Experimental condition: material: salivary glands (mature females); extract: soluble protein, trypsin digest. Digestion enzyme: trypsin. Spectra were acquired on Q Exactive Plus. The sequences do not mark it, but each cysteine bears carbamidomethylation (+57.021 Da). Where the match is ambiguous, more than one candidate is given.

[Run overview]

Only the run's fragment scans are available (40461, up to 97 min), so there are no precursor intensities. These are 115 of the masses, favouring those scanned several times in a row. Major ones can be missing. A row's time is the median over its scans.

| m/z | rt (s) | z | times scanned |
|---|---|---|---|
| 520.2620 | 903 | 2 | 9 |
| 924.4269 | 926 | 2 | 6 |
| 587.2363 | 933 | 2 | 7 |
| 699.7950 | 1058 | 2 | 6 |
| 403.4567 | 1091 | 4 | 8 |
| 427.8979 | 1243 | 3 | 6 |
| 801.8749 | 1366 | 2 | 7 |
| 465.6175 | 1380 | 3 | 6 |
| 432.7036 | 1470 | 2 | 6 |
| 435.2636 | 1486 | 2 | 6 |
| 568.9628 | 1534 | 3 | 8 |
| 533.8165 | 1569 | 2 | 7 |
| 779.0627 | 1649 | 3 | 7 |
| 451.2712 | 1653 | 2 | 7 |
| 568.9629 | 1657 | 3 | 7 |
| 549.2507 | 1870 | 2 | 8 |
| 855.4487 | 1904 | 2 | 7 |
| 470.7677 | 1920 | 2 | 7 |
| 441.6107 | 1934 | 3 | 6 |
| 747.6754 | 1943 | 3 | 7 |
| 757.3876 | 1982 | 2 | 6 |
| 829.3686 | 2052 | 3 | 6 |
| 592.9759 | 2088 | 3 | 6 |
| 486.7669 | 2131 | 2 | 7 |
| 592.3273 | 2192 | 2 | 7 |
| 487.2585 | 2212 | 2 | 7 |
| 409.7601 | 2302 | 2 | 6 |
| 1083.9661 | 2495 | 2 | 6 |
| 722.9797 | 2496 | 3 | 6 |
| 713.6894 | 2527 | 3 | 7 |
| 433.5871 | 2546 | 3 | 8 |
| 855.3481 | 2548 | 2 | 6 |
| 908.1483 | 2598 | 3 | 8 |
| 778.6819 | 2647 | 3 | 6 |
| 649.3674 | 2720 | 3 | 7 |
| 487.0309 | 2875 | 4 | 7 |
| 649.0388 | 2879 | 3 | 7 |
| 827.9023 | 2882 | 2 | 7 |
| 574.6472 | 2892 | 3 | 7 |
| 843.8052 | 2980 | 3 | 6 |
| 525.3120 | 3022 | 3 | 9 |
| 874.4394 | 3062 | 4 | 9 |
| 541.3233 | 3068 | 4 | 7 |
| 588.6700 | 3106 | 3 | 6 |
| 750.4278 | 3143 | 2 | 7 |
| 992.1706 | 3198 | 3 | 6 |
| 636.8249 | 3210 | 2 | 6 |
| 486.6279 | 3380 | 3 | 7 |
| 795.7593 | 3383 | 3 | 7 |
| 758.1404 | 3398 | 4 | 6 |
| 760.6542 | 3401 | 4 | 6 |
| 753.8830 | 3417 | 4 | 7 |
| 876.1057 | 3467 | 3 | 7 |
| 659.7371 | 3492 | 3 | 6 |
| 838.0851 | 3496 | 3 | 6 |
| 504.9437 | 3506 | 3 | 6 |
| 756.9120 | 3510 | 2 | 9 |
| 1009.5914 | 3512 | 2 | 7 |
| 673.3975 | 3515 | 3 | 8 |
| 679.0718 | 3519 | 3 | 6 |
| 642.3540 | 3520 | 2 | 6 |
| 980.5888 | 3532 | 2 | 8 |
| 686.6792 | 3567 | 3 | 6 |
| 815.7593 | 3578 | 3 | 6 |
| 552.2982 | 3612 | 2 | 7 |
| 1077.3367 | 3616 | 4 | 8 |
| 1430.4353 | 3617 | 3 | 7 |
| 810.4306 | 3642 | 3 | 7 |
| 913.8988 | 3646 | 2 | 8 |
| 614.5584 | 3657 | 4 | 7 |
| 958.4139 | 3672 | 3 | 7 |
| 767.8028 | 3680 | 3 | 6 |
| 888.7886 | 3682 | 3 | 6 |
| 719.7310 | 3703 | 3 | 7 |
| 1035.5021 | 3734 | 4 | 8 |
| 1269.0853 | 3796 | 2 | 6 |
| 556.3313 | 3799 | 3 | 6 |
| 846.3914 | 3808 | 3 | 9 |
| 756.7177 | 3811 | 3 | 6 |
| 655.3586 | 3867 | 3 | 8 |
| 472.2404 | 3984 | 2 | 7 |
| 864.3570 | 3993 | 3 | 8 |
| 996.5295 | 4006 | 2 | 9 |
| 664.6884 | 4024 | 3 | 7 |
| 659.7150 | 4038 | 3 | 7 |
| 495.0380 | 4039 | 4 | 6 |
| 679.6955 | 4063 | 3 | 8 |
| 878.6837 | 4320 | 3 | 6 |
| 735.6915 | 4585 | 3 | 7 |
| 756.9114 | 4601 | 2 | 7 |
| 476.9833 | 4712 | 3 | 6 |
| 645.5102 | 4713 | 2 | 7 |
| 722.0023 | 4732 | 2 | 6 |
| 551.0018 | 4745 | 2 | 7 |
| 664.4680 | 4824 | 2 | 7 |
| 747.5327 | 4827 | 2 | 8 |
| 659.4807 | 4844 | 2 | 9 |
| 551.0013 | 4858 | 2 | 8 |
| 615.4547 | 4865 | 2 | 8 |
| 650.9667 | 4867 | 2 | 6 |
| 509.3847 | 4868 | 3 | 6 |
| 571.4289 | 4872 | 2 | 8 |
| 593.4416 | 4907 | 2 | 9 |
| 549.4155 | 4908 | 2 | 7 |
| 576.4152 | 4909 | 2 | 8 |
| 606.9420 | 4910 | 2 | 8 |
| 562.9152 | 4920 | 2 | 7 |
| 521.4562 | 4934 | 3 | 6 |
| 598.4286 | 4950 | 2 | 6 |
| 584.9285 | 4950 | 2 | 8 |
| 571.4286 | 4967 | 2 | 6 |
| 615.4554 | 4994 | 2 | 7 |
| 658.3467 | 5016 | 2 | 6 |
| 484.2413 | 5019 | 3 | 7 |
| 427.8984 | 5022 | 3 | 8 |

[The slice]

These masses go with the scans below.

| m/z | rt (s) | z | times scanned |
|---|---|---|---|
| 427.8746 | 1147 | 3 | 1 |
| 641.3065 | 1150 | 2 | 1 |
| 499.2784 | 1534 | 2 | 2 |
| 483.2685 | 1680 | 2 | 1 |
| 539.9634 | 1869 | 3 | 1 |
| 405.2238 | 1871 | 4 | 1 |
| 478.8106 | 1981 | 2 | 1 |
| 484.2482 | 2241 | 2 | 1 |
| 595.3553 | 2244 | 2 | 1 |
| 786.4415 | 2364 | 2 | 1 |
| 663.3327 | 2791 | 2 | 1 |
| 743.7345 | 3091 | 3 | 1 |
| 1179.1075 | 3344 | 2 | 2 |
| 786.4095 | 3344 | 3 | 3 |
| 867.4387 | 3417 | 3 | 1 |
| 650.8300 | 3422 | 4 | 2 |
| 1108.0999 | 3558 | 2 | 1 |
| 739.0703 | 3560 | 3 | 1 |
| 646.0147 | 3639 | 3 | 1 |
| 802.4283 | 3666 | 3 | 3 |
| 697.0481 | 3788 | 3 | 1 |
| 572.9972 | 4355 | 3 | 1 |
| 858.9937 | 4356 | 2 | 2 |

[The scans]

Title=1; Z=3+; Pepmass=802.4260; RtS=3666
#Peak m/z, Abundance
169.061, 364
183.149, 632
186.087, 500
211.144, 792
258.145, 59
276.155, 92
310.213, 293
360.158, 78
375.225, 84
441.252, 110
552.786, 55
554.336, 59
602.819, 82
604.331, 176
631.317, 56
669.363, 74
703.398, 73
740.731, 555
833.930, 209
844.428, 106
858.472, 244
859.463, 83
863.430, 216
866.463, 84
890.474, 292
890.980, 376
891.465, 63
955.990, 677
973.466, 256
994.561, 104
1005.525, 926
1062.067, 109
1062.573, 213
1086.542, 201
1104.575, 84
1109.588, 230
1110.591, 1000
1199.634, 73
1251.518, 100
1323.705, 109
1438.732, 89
Peaks accounted for: [(276.155, "y2 +EK"), (375.225, "y3 +V"), (604.331, "y5 +TQ"), (703.398, "y6 +V"), (866.463, "y7 +Y"), (994.561, "y8 +K"), (1109.588, "y9 +D"), (1323.705, "y11 +TI"), (1438.732, "y12 +D"), (833.930, "y14^2 +DL"), (890.474, "y15^2 +L"), (955.990, "y16^2 +M"), (1005.525, "y17^2 +V"), (1062.067, "y18^2 +L"), (1110.591, "y19^2 +P"), (740.731, "y19^3"), (186.087, "b2 +GQ"), (258.145, "y2-18"), (169.061, "b2-17"), (183.149, "int(PL-28)"), (211.144, "int(PL)"), (310.213, "int(PLV)"), (360.158, "int(MLD)"), (441.252, "int(PLVM)"), (554.336, "int(PLVML)"), (669.363, "int(PLVMLD)"), (890.980, "y15^2 13C"), (1062.573, "y18^2 13C")]
Match: GQPLVMLDLDTIDKYVTQVEK - 99%
Probably co-isolated: KFDVNTSAIQVLIENVNNLDR, charge 3, m/z 801.43; its peaks: y5 631.317, y7 844.428, b8 863.430, y8 973.466, b10 1104.575, y10 1199.634

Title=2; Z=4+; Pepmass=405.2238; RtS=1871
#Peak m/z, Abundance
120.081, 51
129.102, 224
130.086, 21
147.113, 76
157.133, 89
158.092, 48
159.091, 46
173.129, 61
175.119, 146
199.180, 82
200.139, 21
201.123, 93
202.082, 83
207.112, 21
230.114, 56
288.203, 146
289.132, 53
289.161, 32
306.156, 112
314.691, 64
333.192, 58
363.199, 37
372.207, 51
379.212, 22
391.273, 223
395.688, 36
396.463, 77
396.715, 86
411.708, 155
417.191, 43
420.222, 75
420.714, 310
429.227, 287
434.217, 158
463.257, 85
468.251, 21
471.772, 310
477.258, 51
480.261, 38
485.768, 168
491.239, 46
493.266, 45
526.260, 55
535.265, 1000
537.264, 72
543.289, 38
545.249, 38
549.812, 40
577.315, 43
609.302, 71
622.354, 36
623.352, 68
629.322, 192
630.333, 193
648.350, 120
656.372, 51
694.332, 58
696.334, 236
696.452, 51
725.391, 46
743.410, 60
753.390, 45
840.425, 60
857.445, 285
Peaks accounted for: [(175.119, "y1 +R"), (306.156, "y2 +M"), (434.217, "y3 +Q"), (535.265, "y4 +T"), (648.350, "y5 +L"), (543.289, "b4"), (656.372, "b5 +L"), (743.410, "b6 +S"), (372.207, "b6^2"), (857.445, "b7 +N"), (429.227, "b7^2"), (485.768, "b8^2 +I"), (158.092, "y1-17"), (289.132, "y2-17"), (417.191, "y3-17"), (630.333, "y5-18"), (526.260, "b4-17"), (725.391, "b6-18"), (363.199, "b6-18^2"), (840.425, "b7-17"), (420.222, "b7-18^2"), (420.714, "b7-17^2"), (477.258, "b8-17^2"), (173.129, "int(LS-28)"), (201.123, "int(LS)"), (202.082, "int(SN)"), (230.114, "int(TQ)")]
Match: KREELSNILTQMR - 99%

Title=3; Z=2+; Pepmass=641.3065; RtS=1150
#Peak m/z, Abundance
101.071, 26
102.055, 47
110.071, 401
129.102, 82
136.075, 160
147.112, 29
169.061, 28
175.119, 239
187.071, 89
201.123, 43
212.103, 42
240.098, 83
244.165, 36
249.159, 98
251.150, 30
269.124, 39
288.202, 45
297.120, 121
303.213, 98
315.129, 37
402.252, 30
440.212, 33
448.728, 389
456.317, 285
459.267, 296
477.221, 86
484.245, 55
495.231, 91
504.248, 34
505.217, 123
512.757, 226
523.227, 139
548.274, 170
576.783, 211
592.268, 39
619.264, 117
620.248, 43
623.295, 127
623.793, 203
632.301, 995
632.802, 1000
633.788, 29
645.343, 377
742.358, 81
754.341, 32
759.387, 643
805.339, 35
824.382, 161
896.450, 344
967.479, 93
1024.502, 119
Peaks accounted for: [(175.119, "y1 +R"), (288.202, "y2 +L"), (459.267, "y4 +GN"), (645.343, "y5 +W"), (759.387, "y6 +N"), (896.450, "y7 +H"), (448.728, "y7^2"), (967.479, "y8 +A"), (484.245, "y8^2"), (1024.502, "y9 +G"), (512.757, "y9^2"), (548.274, "y10^2 +A"), (576.783, "y11^2 +G"), (187.071, "b2 +EG"), (315.129, "b4 +AG"), (523.227, "b6 +AH"), (742.358, "y6-17"), (440.212, "y7-17^2"), (504.248, "y9-17^2"), (169.061, "b2-18"), (240.098, "b3-18"), (297.120, "b4-18"), (505.217, "b6-18"), (619.264, "b7-18"), (620.248, "b7-17"), (805.339, "b8-18"), (102.055, "a1"), (495.231, "a6"), (632.301, "precursor-18^2"), (632.802, "precursor-17^2"), (110.071, "imm H")]
Match: EGAGAHNWGNLR - 99%

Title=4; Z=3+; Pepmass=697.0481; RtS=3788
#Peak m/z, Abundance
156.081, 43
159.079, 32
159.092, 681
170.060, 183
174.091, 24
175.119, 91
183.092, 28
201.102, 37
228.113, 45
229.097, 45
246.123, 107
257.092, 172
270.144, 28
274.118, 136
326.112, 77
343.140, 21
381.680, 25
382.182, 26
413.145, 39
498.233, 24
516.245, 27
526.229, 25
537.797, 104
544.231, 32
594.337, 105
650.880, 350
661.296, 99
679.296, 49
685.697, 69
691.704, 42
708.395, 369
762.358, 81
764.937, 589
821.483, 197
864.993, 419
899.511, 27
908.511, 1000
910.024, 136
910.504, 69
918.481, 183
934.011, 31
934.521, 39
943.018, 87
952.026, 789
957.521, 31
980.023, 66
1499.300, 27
Peaks accounted for: [(175.119, "y1 +R"), (918.481, "y8"), (537.797, "y9^2 +R"), (594.337, "y10^2 +L"), (650.880, "y11^2 +L"), (708.395, "y12^2 +D"), (764.937, "y13^2 +L"), (821.483, "y14^2 +L"), (864.993, "y15^2 +S"), (908.511, "y16^2 +S"), (952.026, "y17^2 +S"), (274.118, "b2 +WS"), (899.511, "y16-18^2"), (943.018, "y17-18^2"), (343.140, "b3-18"), (246.123, "a2"), (159.092, "imm W")]
Match: WSSSLLDLLRPTFPGMLR - 99%

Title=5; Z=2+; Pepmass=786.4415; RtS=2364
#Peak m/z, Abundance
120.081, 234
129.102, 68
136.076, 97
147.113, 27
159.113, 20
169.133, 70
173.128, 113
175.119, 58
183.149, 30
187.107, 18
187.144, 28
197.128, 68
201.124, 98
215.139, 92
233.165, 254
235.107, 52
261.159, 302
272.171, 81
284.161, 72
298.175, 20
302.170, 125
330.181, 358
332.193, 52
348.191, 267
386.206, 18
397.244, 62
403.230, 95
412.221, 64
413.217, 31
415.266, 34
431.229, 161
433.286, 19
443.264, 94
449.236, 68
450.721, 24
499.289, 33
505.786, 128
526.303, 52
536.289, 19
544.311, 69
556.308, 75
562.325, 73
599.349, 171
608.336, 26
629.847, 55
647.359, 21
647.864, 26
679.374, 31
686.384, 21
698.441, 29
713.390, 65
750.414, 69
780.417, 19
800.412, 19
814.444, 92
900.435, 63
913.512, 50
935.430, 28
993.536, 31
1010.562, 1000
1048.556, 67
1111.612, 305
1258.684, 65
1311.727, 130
Peaks accounted for: [(147.113, "y1 +K"), (332.193, "y3 +AN"), (403.230, "y4 +A"), (599.349, "y6 +PV"), (713.390, "y7 +N"), (814.444, "y8 +T"), (913.512, "y9 +V"), (1010.562, "y10 +P"), (505.786, "y10^2"), (1111.612, "y11 +T"), (556.308, "y11^2"), (261.159, "b2 +LF"), (348.191, "b3 +S"), (562.325, "b5 +IT"), (1311.727, "b13"), (129.102, "y1-18"), (386.206, "y4-17"), (993.536, "y10-17"), (647.359, "y13-18^2"), (330.181, "b3-18"), (443.264, "b4-18"), (544.311, "b5-18"), (233.165, "a2"), (169.133, "int(PV-28)"), (173.128, "int(SI-28)"), (187.144, "int(IT-28)"), (197.128, "int(PV)"), (201.124, "int(SI)"), (215.139, "int(IT)"), (235.107, "int(FS)"), (284.161, "int(SIT-18)"), (298.175, "int(TPV)"), (302.170, "int(SIT)"), (412.221, "int(PVTN)"), (449.236, "int(FSIT)"), (608.336, "int(PVTNPV)"), (120.081, "imm F"), (647.864, "y13-18^2 13C")]
Match: LFSITPVTNPVAANK - 99%

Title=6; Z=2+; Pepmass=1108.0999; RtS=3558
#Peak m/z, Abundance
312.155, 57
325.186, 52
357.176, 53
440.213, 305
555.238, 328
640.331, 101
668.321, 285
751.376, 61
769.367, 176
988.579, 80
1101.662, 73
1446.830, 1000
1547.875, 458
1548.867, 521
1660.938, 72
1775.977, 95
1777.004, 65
Peaks accounted for: [(988.579, "y9"), (1101.662, "y10 +L"), (1446.830, "y13 +PTF"), (1547.875, "y14 +T"), (1660.938, "y15 +I"), (1775.977, "y16 +D"), (312.155, "b3 +DPV"), (440.213, "b4 +Q"), (555.238, "b5 +D"), (668.321, "b6 +I"), (769.367, "b7 +T"), (640.331, "a6"), (325.186, "int(PVQ)"), (357.176, "int(QDI)"), (1548.867, "y14 13C")]
Match: DPVQDITPTFLTTQVLATVR - 90%

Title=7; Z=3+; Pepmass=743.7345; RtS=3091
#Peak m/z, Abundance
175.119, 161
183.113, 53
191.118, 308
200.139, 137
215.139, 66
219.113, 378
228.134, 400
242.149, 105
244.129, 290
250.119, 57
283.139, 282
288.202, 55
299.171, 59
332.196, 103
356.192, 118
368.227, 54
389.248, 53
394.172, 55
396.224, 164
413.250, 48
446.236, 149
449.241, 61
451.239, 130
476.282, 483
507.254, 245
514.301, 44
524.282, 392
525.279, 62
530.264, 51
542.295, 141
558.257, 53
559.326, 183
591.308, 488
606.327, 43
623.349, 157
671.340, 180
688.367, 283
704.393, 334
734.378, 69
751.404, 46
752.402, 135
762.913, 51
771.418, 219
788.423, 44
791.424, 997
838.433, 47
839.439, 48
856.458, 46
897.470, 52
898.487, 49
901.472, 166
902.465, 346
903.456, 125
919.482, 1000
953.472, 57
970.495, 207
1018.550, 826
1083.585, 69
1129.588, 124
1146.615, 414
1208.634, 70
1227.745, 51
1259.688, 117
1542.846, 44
Peaks accounted for: [(175.119, "y1 +R"), (288.202, "y2 +I"), (389.248, "y3 +T"), (476.282, "y4 +S"), (591.308, "y5 +D"), (704.393, "y6 +L"), (791.424, "y7 +S"), (919.482, "y8 +Q"), (1018.550, "y9 +V"), (1146.615, "y10 +Q"), (1259.688, "y11 +L"), (771.418, "y14^2 +PAN"), (219.113, "b2 +AF"), (332.196, "b3 +L"), (446.236, "b4 +N"), (559.326, "b5 +L"), (688.367, "b6 +E"), (856.458, "b8 +PA"), (970.495, "b9 +N"), (1083.585, "b10 +L"), (901.472, "y8-18"), (902.465, "y8-17"), (451.239, "y8-18^2"), (1129.588, "y10-17"), (762.913, "y14-17^2"), (542.295, "b5-17"), (671.340, "b6-17"), (953.472, "b9-17"), (191.118, "a2"), (200.139, "int(LN-28)"), (215.139, "int(TI)"), (228.134, "int(LN)"), (242.149, "int(LQ)"), (283.139, "int(PAN)"), (299.171, "int(ANL)"), (356.192, "int(NLQ)"), (396.224, "int(PANL)"), (524.282, "int(PANLQ)"), (623.349, "int(PANLQV)")]
Match: AFLNLEPANLQVQSLDSTIR - 99%

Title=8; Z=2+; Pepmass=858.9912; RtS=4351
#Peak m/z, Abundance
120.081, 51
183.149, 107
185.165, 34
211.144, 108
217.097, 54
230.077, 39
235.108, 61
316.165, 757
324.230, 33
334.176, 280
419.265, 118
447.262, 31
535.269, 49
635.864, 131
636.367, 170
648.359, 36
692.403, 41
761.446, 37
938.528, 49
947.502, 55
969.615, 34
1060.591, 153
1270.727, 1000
Peaks accounted for: [(535.269, "y5"), (648.359, "y6 +L"), (761.446, "y7 +I"), (947.502, "y9 +AD"), (1060.591, "y10 +L"), (1270.727, "y12 +PI"), (635.864, "y12^2"), (692.403, "y13^2 +I"), (235.108, "b2 +FS"), (334.176, "b3 +V"), (447.262, "b4 +I"), (217.097, "b2-18"), (316.165, "b3-18"), (938.528, "b9-18"), (419.265, "a4"), (183.149, "int(IP-28)"), (211.144, "int(IP)"), (324.230, "int(IPI)"), (120.081, "imm F"), (636.367, "y12^2 13C")]
Match: FSVIPILADILSDSVK - 99%

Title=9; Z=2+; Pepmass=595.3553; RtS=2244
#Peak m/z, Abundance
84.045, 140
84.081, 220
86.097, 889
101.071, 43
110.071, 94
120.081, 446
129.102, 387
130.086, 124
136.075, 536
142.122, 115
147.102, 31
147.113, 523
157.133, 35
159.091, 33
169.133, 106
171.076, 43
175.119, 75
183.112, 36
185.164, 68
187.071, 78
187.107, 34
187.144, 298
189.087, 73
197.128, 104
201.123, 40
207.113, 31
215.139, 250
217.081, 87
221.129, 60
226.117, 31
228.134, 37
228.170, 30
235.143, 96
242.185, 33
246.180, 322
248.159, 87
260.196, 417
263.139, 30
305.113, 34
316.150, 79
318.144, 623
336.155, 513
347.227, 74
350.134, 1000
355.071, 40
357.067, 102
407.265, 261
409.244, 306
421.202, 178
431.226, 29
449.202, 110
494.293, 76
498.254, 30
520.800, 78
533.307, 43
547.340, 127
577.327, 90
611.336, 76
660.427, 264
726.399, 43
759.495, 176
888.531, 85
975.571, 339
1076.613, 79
Peaks accounted for: [(147.113, "y1 +K"), (248.159, "y2 +T"), (347.227, "y3 +V"), (547.340, "y5 +SI"), (660.427, "y6 +L"), (759.495, "y7 +V"), (888.531, "y8 +E"), (975.571, "y9 +S"), (1076.613, "y10 +T"), (215.139, "b2 +LT"), (129.102, "y1-18"), (130.086, "y1-17"), (197.128, "b2-18"), (187.144, "a2"), (316.150, "int(SEV)"), (84.045, "imm E-18"), (84.081, "imm K-17"), (86.097, "imm L/I")]
Match: LTSEVLSIVTK - 99%

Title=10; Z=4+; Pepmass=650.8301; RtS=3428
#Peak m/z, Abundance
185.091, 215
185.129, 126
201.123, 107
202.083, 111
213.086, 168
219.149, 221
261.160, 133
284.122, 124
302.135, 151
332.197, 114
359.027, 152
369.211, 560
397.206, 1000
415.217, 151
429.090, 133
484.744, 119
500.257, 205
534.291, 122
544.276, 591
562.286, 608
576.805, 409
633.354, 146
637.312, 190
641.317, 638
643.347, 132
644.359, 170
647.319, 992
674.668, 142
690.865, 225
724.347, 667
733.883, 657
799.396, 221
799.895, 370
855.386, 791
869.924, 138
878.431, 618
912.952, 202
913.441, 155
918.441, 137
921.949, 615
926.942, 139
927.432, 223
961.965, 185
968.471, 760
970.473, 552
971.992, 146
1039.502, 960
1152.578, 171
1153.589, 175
Peaks accounted for: [(500.257, "y4"), (637.312, "y5 +H"), (724.347, "y6 +S"), (855.386, "y7 +M"), (968.471, "y8 +L"), (484.744, "y8^2"), (1039.502, "y9 +A"), (1152.578, "y10 +L"), (576.805, "y10^2"), (733.883, "y13^2 +SNL"), (799.396, "y14^2 +M"), (878.431, "y16^2 +GT"), (921.949, "y17^2 +S"), (970.473, "y18^2 +P"), (647.319, "y18^3"), (302.135, "b3 +ETA"), (415.217, "b4 +L"), (562.286, "b5 +F"), (869.924, "y16-17^2"), (912.952, "y17-18^2"), (913.441, "y17-17^2"), (961.965, "y18-17^2"), (213.086, "b2-18"), (284.122, "b3-18"), (397.206, "b4-18"), (544.276, "b5-18"), (643.347, "b6-18"), (534.291, "a5"), (185.091, "int(PS)"), (185.129, "int(AL)"), (202.083, "int(SN)"), (261.160, "int(LF)"), (332.197, "int(ALF)"), (799.895, "y14^2 13C"), (1153.589, "y10 13C")]
Match: ETALFVPSGTMSNLLALMSHSHTR - 99%

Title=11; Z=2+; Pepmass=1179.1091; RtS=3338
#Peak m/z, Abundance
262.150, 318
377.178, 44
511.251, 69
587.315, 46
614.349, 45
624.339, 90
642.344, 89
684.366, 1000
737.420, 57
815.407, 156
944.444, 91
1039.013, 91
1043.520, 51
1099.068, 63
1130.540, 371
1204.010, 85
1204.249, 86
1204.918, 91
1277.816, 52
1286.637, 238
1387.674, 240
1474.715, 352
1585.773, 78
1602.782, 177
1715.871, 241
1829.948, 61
Peaks accounted for: [(262.150, "y2 +SR"), (377.178, "y3 +D"), (587.315, "y5 +PL"), (684.366, "y6 +P"), (815.407, "y7 +M"), (944.444, "y8 +E"), (1043.520, "y9 +V"), (1130.540, "y10 +S"), (1286.637, "y12 +GV"), (1387.674, "y13 +T"), (1474.715, "y14 +S"), (1602.782, "y15 +Q"), (1715.871, "y16 +L"), (642.344, "b7"), (511.251, "b6-18"), (624.339, "b7-18"), (737.420, "b8-18"), (614.349, "a7")]
Match: GTGIAEILQSTGVSVEMPPLDSR - 99%

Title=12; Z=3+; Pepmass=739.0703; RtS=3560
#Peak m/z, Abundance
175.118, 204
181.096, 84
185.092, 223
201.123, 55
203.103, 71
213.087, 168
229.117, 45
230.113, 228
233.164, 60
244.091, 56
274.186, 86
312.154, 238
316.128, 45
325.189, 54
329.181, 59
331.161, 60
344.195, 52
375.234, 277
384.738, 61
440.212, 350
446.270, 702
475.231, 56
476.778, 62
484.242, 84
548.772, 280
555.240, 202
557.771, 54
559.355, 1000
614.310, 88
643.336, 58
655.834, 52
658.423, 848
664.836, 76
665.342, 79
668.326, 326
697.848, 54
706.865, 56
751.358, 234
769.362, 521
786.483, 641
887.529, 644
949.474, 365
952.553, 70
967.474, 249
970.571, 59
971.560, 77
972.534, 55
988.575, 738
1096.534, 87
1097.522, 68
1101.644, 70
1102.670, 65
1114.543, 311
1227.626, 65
Same neutral mass as scan 6, in a different charge state and at about the same time. The peaks in common include scan 6's b3, b4, b5, b6, b7 and y9.
Peaks accounted for: [(175.118, "y1 +R"), (274.186, "y2 +V"), (375.234, "y3 +T"), (446.270, "y4 +A"), (559.355, "y5 +L"), (658.423, "y6 +V"), (786.483, "y7 +Q"), (887.529, "y8 +T"), (988.575, "y9 +T"), (213.087, "b2 +DP"), (312.154, "b3 +V"), (440.212, "b4 +Q"), (555.240, "b5 +D"), (668.326, "b6 +I"), (769.362, "b7 +T"), (967.474, "b9 +PT"), (1114.543, "b10 +F"), (1227.626, "b11 +L"), (384.738, "y7-18^2"), (970.571, "y9-18"), (971.560, "y9-17"), (751.358, "b7-18"), (1096.534, "b10-18"), (1097.522, "b10-17"), (185.092, "a2"), (201.123, "int(TV)"), (203.103, "int(TT)"), (229.117, "int(DI)"), (230.113, "int(TQ)"), (244.091, "int(QD)"), (329.181, "int(TQV)"), (331.161, "int(TTQ)")]
Match: DPVQDITPTFLTTQVLATVR - 98%

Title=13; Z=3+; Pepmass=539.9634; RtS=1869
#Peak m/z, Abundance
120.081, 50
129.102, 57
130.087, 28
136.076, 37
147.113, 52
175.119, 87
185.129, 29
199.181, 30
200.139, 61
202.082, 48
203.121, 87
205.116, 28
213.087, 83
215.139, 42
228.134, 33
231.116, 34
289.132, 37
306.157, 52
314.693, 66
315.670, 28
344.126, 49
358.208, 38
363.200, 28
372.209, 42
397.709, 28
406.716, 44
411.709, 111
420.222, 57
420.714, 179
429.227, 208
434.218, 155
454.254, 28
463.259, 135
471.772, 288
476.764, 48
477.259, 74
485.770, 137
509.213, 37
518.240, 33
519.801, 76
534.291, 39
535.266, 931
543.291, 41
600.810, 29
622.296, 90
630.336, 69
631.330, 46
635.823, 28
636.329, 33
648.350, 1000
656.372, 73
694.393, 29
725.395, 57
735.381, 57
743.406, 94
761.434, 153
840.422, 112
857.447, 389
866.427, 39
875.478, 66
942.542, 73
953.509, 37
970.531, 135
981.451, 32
The same neutral mass as scan 2, in a different charge state and at about the same time. The peaks in common include scan 2's b7, b7^2, b8^2, y1, y2, y3, y4 and y5.
Peaks accounted for: [(175.119, "y1 +R"), (306.157, "y2 +M"), (434.218, "y3 +Q"), (535.266, "y4 +T"), (648.350, "y5 +L"), (761.434, "y6 +I"), (875.478, "y7 +N"), (543.291, "b4"), (656.372, "b5 +L"), (743.406, "b6 +S"), (372.209, "b6^2"), (857.447, "b7 +N"), (429.227, "b7^2"), (970.531, "b8 +I"), (485.770, "b8^2"), (289.132, "y2-17"), (518.240, "y4-17"), (630.336, "y5-18"), (315.670, "y5-18^2"), (725.395, "b6-18"), (363.200, "b6-18^2"), (840.422, "b7-17"), (420.222, "b7-18^2"), (420.714, "b7-17^2"), (953.509, "b8-17"), (476.764, "b8-18^2"), (477.259, "b8-17^2"), (942.542, "a8"), (534.291, "precursor-17^3"), (200.139, "int(NI-28)"), (202.082, "int(SN)"), (215.139, "int(LT)"), (228.134, "int(NI)")]
Match: KREELSNILTQMR - 99%

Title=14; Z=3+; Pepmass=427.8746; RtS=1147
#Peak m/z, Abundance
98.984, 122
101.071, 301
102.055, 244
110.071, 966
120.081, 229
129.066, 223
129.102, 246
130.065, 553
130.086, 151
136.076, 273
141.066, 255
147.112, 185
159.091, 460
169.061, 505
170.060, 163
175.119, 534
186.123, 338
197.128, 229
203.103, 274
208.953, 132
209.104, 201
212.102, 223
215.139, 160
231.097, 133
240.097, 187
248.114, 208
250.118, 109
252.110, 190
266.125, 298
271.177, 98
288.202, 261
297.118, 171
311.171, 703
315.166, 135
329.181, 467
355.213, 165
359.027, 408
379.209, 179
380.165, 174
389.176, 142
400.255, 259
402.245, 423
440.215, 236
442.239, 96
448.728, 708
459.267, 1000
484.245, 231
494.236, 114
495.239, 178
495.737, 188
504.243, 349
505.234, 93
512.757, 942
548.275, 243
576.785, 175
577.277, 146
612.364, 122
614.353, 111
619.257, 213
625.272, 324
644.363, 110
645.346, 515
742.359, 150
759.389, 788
Same neutral mass as scan 3, at another charge and at about the same time. Shared peaks include scan 3's y4, y5, y6, y7^2, y8^2, y9^2, y10^2 and y11^2.
Peaks accounted for: [(175.119, "y1 +R"), (288.202, "y2 +L"), (402.245, "y3 +N"), (459.267, "y4 +G"), (645.346, "y5 +W"), (759.389, "y6 +N"), (448.728, "y7^2 +H"), (484.245, "y8^2 +A"), (512.757, "y9^2 +G"), (548.275, "y10^2 +A"), (576.785, "y11^2 +G"), (271.177, "y2-17"), (442.239, "y4-17"), (742.359, "y6-17"), (440.215, "y7-17^2"), (504.243, "y9-17^2"), (169.061, "b2-18"), (240.097, "b3-18"), (297.118, "b4-18"), (619.257, "b7-18"), (102.055, "a1"), (101.071, "int(GA-28)"), (129.066, "int(GA)"), (209.104, "int(AH)"), (252.110, "int(HN)"), (266.125, "int(GAH)"), (380.165, "int(GAHN)"), (110.071, "imm H"), (159.091, "imm W")]
Match: EGAGAHNWGNLR - 99%

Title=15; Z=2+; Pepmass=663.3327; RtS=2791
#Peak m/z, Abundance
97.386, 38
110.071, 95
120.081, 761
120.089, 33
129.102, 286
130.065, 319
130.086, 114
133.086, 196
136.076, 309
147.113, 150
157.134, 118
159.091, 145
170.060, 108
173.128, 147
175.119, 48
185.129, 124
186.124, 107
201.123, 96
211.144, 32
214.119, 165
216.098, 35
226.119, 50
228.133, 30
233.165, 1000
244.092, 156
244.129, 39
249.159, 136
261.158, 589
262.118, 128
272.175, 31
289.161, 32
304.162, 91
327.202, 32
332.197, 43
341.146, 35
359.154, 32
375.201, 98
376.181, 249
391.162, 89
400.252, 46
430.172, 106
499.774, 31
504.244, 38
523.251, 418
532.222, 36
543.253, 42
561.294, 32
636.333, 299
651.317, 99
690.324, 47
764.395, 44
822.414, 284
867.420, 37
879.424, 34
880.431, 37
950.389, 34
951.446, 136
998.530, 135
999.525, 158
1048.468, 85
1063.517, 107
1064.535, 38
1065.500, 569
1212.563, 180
Peaks accounted for: [(147.113, "y1 +K"), (376.181, "y3 +DN"), (523.251, "y4 +F"), (636.333, "y5 +L"), (822.414, "y6 +W"), (951.446, "y7 +E"), (1212.563, "y9 +FN"), (261.158, "b2 +IF"), (375.201, "b3 +N"), (504.244, "b4 +E"), (690.324, "b5 +W"), (1065.500, "b8 +LFD"), (129.102, "y1-18"), (130.086, "y1-17"), (244.129, "y2-17"), (359.154, "y3-17"), (1048.468, "b8-17"), (233.165, "a2"), (216.098, "int(NE-28)"), (244.092, "int(NE)"), (262.118, "int(FN)"), (391.162, "int(FNE)"), (430.172, "int(NEW)"), (543.253, "int(NEWL)"), (120.081, "imm F"), (159.091, "imm W")]
Match: IFNEWLFDNK - 99%

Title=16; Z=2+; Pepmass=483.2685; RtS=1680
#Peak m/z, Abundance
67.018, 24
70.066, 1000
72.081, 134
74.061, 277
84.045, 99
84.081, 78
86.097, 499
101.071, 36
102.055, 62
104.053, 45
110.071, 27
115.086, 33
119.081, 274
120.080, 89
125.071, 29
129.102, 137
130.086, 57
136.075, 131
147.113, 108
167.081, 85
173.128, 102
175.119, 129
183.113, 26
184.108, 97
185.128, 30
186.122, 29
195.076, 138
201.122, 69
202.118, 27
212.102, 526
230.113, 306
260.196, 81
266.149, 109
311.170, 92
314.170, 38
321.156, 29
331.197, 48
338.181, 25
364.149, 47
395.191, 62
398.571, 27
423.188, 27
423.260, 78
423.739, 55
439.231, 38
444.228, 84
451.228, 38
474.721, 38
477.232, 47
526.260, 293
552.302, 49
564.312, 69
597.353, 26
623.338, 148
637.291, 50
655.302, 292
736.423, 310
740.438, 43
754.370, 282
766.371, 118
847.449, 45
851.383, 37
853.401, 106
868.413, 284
Peaks accounted for: [(147.113, "y1 +K"), (260.196, "y2 +L"), (423.260, "y3 +Y"), (552.302, "y4 +E"), (623.338, "y5 +A"), (736.423, "y6 +L"), (230.113, "b2 +TQ"), (129.102, "y1-18"), (130.086, "y1-17"), (847.449, "y7-17"), (423.739, "y7-18^2"), (212.102, "b2-18"), (74.061, "a1"), (202.118, "a2"), (314.170, "int(LAE)"), (364.149, "int(AEY)"), (477.232, "int(LAEY)"), (84.045, "imm E-18"), (84.081, "imm K-17"), (86.097, "imm L/I"), (101.071, "imm Q"), (102.055, "imm E"), (136.075, "imm Y")]
Match: TQLAEYLK - 99%

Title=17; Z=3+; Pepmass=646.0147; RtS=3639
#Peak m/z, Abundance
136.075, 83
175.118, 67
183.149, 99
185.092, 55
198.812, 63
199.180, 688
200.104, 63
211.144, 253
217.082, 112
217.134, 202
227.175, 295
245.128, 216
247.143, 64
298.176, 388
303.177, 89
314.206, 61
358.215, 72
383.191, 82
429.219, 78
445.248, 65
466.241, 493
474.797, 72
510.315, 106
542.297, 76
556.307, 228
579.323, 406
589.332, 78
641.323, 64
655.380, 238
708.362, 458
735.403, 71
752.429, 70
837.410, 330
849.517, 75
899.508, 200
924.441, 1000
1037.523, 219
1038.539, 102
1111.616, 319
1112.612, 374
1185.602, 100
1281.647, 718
Peaks accounted for: [(175.118, "y1 +R"), (303.177, "y2 +Q"), (466.241, "y3 +Y"), (579.323, "y4 +L"), (708.362, "y5 +E"), (837.410, "y6 +E"), (924.441, "y7 +S"), (1037.523, "y8 +I"), (1281.647, "y10 +PF"), (641.323, "y10^2"), (227.175, "b2 +LI"), (314.206, "b3 +S"), (655.380, "b6 +PIM"), (752.429, "b7 +P"), (899.508, "b8 +F"), (199.180, "a2"), (183.149, "int(PI-28)"), (185.092, "int(SP)"), (211.144, "int(PI)"), (217.082, "int(SE)"), (217.134, "int(PF-28)"), (245.128, "int(PF)"), (298.176, "int(ISP)"), (136.075, "imm Y")]
Match: LISPIMPFISEELYQR - 99%

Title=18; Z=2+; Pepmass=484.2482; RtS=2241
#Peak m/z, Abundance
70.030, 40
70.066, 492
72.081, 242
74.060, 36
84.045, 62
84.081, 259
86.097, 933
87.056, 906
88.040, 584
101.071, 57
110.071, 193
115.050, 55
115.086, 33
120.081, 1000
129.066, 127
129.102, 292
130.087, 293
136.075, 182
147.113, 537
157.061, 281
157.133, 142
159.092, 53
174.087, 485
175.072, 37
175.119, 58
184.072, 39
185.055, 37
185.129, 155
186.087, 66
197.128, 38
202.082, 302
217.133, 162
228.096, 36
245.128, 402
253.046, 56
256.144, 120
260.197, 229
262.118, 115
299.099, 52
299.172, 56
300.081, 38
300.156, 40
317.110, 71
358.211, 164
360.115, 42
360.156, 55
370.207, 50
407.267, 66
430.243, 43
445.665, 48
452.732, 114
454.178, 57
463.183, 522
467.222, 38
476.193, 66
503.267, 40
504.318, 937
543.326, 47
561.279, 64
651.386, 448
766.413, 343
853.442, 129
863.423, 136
Peaks accounted for: [(147.113, "y1 +K"), (260.197, "y2 +I"), (407.267, "y3 +F"), (504.318, "y4 +P"), (651.386, "y5 +F"), (766.413, "y6 +D"), (853.442, "y7 +S"), (202.082, "b2 +NS"), (317.110, "b3 +D"), (129.102, "y1-18"), (130.087, "y1-17"), (184.072, "b2-18"), (185.055, "b2-17"), (299.099, "b3-18"), (300.081, "b3-17"), (87.056, "a1"), (174.087, "a2"), (217.133, "int(FP-28)"), (245.128, "int(FP)"), (358.211, "int(PFI)"), (360.156, "int(DFP)"), (70.066, "imm P"), (84.081, "imm K-17"), (86.097, "imm L/I"), (88.040, "imm D"), (120.081, "imm F")]
Match: NSDFPFIK - 99%

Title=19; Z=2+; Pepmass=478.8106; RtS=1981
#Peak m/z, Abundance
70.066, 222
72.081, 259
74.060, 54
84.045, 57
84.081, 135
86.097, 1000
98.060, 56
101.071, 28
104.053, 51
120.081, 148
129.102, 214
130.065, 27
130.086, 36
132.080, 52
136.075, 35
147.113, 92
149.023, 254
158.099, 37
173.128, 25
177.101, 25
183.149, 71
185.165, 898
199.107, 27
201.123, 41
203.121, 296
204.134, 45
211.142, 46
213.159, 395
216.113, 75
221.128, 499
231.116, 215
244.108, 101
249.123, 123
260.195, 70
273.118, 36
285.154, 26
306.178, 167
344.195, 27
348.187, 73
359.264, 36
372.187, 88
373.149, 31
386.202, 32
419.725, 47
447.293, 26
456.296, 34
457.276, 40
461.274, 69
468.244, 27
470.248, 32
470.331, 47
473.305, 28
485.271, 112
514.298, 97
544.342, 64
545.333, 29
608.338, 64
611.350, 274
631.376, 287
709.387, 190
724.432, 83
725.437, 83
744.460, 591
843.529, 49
Peaks accounted for: [(147.113, "y1 +K"), (260.195, "y2 +L"), (359.264, "y3 +V"), (473.305, "y4 +N"), (544.342, "y5 +A"), (631.376, "y6 +S"), (744.460, "y7 +I"), (843.529, "y8 +V"), (213.159, "b2 +LV"), (129.102, "y1-18"), (130.086, "y1-17"), (185.165, "a2"), (173.128, "int(IS-28)"), (201.123, "int(IS)"), (273.118, "int(SAN)"), (285.154, "int(ANV)"), (372.187, "int(SANV)"), (386.202, "int(ISAN)"), (72.081, "imm V"), (84.081, "imm K-17"), (86.097, "imm L/I")]
Match: LVISANVLK - 99%
Probably co-isolated: TFTFLNSK, charge 2, m/z 479.26; its peaks: b2 249.123, y3 348.187, y4 461.274, y5 608.338, y6 709.387

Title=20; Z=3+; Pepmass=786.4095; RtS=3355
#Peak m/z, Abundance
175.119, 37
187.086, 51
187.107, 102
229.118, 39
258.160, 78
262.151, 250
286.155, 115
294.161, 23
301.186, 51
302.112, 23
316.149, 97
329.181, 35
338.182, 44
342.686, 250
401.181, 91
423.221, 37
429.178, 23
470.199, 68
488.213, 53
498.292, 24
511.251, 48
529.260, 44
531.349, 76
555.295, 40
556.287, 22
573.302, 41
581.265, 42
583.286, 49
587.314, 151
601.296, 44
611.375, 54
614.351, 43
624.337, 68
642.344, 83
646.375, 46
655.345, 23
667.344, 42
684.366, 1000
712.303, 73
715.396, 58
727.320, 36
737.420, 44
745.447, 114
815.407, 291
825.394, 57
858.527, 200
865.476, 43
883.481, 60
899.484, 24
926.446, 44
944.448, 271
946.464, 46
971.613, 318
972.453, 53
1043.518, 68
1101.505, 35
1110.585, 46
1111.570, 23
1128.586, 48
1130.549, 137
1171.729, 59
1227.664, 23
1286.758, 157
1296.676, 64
Same neutral mass as scan 11, in a different charge state and at about the same time. Shared peaks include that scan's b7, y2, y5, y6, y7, y8, y9 and y10.
Peaks accounted for: [(175.119, "y1 +R"), (262.151, "y2 +S"), (587.314, "y5 +PLD"), (294.161, "y5^2"), (684.366, "y6 +P"), (342.686, "y6^2"), (815.407, "y7 +M"), (944.448, "y8 +E"), (1043.518, "y9 +V"), (1130.549, "y10 +S"), (329.181, "b4"), (529.260, "b6 +AE"), (642.344, "b7 +I"), (883.481, "b9 +LQ"), (1128.586, "b12 +STG"), (1227.664, "b13 +V"), (667.344, "y6-17"), (926.446, "y8-18"), (511.251, "b6-18"), (624.337, "b7-18"), (737.420, "b8-18"), (865.476, "b9-18"), (1110.585, "b12-18"), (1111.570, "b12-17"), (1296.676, "b14-18"), (301.186, "a4"), (614.351, "a7"), (187.107, "int(VS)"), (229.118, "int(VE)"), (316.149, "int(SVE)"), (423.221, "int(PPLD)")]
Match: GTGIAEILQSTGVSVEMPPLDSR - 99%

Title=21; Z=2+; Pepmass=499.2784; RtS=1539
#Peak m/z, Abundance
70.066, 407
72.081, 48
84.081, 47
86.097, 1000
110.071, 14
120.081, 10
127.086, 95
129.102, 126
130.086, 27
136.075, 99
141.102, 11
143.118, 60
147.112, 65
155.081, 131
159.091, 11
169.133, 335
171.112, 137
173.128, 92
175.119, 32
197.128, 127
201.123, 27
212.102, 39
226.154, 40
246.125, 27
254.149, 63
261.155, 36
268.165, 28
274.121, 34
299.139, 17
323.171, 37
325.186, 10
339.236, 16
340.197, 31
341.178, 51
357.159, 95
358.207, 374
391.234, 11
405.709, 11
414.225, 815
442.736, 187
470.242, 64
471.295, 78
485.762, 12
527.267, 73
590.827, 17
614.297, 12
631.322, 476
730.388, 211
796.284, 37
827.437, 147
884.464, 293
Peaks accounted for: [(147.112, "y1 +K"), (261.155, "y2 +N"), (358.207, "y3 +P"), (471.295, "y4 +L"), (631.322, "y5 +C"), (730.388, "y6 +V"), (827.437, "y7 +P"), (414.225, "y7^2"), (884.464, "y8 +G"), (442.736, "y8^2"), (171.112, "b2 +IG"), (268.165, "b3 +P"), (527.267, "b5 +VC"), (129.102, "y1-18"), (130.086, "y1-17"), (340.197, "y3-18"), (341.178, "y3-17"), (614.297, "y5-17"), (405.709, "y7-17^2"), (143.118, "a2"), (127.086, "int(GP-28)"), (155.081, "int(GP)"), (169.133, "int(PV-28)"), (197.128, "int(PV)"), (212.102, "int(PN)"), (246.125, "int(CL-28)"), (254.149, "int(GPV)"), (274.121, "int(CL)"), (325.186, "int(LPN)"), (357.159, "int(PVC)"), (470.242, "int(PVCL)"), (70.066, "imm P"), (72.081, "imm V"), (84.081, "imm K-17"), (86.097, "imm L/I")]
Match: IGPVCLPNK - 99%

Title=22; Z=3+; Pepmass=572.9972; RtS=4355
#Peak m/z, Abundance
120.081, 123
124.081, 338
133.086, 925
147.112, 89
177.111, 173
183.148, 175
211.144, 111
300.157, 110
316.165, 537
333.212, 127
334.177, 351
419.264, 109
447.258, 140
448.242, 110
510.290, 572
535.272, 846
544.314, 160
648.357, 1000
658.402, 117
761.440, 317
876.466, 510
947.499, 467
Same neutral mass as scan 8, in a different charge state and at about the same time. Shared peaks include scan 8's b3, b4, y5, y6, y7 and y9.
Peaks accounted for: [(147.112, "y1 +K"), (333.212, "y3 +SV"), (448.242, "y4 +D"), (535.272, "y5 +S"), (648.357, "y6 +L"), (761.440, "y7 +I"), (876.466, "y8 +D"), (947.499, "y9 +A"), (334.177, "b3 +FSV"), (447.258, "b4 +I"), (544.314, "b5 +P"), (316.165, "b3-18"), (419.264, "a4"), (183.148, "int(IP-28)"), (211.144, "int(IP)"), (300.157, "int(LAD)"), (510.290, "int(PILAD)"), (120.081, "imm F")]
Match: FSVIPILADILSDSVK - 99%

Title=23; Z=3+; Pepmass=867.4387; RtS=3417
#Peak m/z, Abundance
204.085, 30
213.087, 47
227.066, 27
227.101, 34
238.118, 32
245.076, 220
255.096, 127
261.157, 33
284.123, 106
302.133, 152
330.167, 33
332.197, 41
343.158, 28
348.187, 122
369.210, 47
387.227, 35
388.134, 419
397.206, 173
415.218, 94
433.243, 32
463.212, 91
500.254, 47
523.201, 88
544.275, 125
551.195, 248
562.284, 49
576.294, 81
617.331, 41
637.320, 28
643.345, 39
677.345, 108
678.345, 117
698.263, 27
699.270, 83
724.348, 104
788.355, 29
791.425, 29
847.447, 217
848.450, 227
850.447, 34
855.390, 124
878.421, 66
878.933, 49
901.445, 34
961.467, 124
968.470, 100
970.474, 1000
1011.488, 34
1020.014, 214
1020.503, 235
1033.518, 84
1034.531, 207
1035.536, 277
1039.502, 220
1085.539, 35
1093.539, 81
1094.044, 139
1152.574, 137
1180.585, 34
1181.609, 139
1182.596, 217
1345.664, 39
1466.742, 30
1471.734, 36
The same neutral mass as scan 10, in a different charge state and at about the same time. Recurring here: that scan's y5, y6, y7, y8, y9, y10, y16^2 and y18^2.
Peaks accounted for: [(500.254, "y4"), (637.320, "y5 +H"), (724.348, "y6 +S"), (855.390, "y7 +M"), (968.470, "y8 +L"), (1039.502, "y9 +A"), (1152.574, "y10 +L"), (1466.742, "y13 +SNL"), (878.421, "y16^2 +GTM"), (970.474, "y18^2 +PS"), (1020.014, "y19^2 +V"), (1093.539, "y20^2 +F"), (302.133, "b3 +ETA"), (415.218, "b4 +L"), (562.284, "b5 +F"), (961.467, "y18-18^2"), (1011.488, "y19-17^2"), (213.087, "b2-18"), (284.123, "b3-18"), (397.206, "b4-18"), (544.275, "b5-18"), (643.345, "b6-18"), (1085.539, "b21-18^2"), (261.157, "int(LF)"), (332.197, "int(ALF)"), (343.158, "int(PSGT)"), (433.243, "int(TALF)"), (1094.044, "y20^2 13C")]
Match: ETALFVPSGTMSNLLALMSHSHTR - 99%

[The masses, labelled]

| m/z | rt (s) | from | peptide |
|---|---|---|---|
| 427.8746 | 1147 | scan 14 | EGAGAHNWGNLR |
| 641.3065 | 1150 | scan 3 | EGAGAHNWGNLR |
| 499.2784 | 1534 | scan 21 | IGPVCLPNK |
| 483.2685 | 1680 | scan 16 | TQLAEYLK |
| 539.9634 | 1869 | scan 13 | KREELSNILTQMR |
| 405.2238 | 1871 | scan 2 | KREELSNILTQMR |
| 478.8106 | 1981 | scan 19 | LVISANVLK |
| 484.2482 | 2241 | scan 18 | NSDFPFIK |
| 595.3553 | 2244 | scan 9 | LTSEVLSIVTK |
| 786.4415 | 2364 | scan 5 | LFSITPVTNPVAANK |
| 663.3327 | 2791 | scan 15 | IFNEWLFDNK |
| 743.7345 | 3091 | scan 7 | AFLNLEPANLQVQSLDSTIR |
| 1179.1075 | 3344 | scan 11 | GTGIAEILQSTGVSVEMPPLDSR |
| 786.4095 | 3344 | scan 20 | GTGIAEILQSTGVSVEMPPLDSR |
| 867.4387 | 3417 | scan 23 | ETALFVPSGTMSNLLALMSHSHTR |
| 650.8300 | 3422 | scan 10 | ETALFVPSGTMSNLLALMSHSHTR |
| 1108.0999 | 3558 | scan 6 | DPVQDITPTFLTTQVLATVR |
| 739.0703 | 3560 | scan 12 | DPVQDITPTFLTTQVLATVR |
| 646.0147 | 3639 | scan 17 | LISPIMPFISEELYQR |
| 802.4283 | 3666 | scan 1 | GQPLVMLDLDTIDKYVTQVEK |
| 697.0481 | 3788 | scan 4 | WSSSLLDLLRPTFPGMLR |
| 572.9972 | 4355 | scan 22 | FSVIPILADILSDSVK |
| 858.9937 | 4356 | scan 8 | FSVIPILADILSDSVK |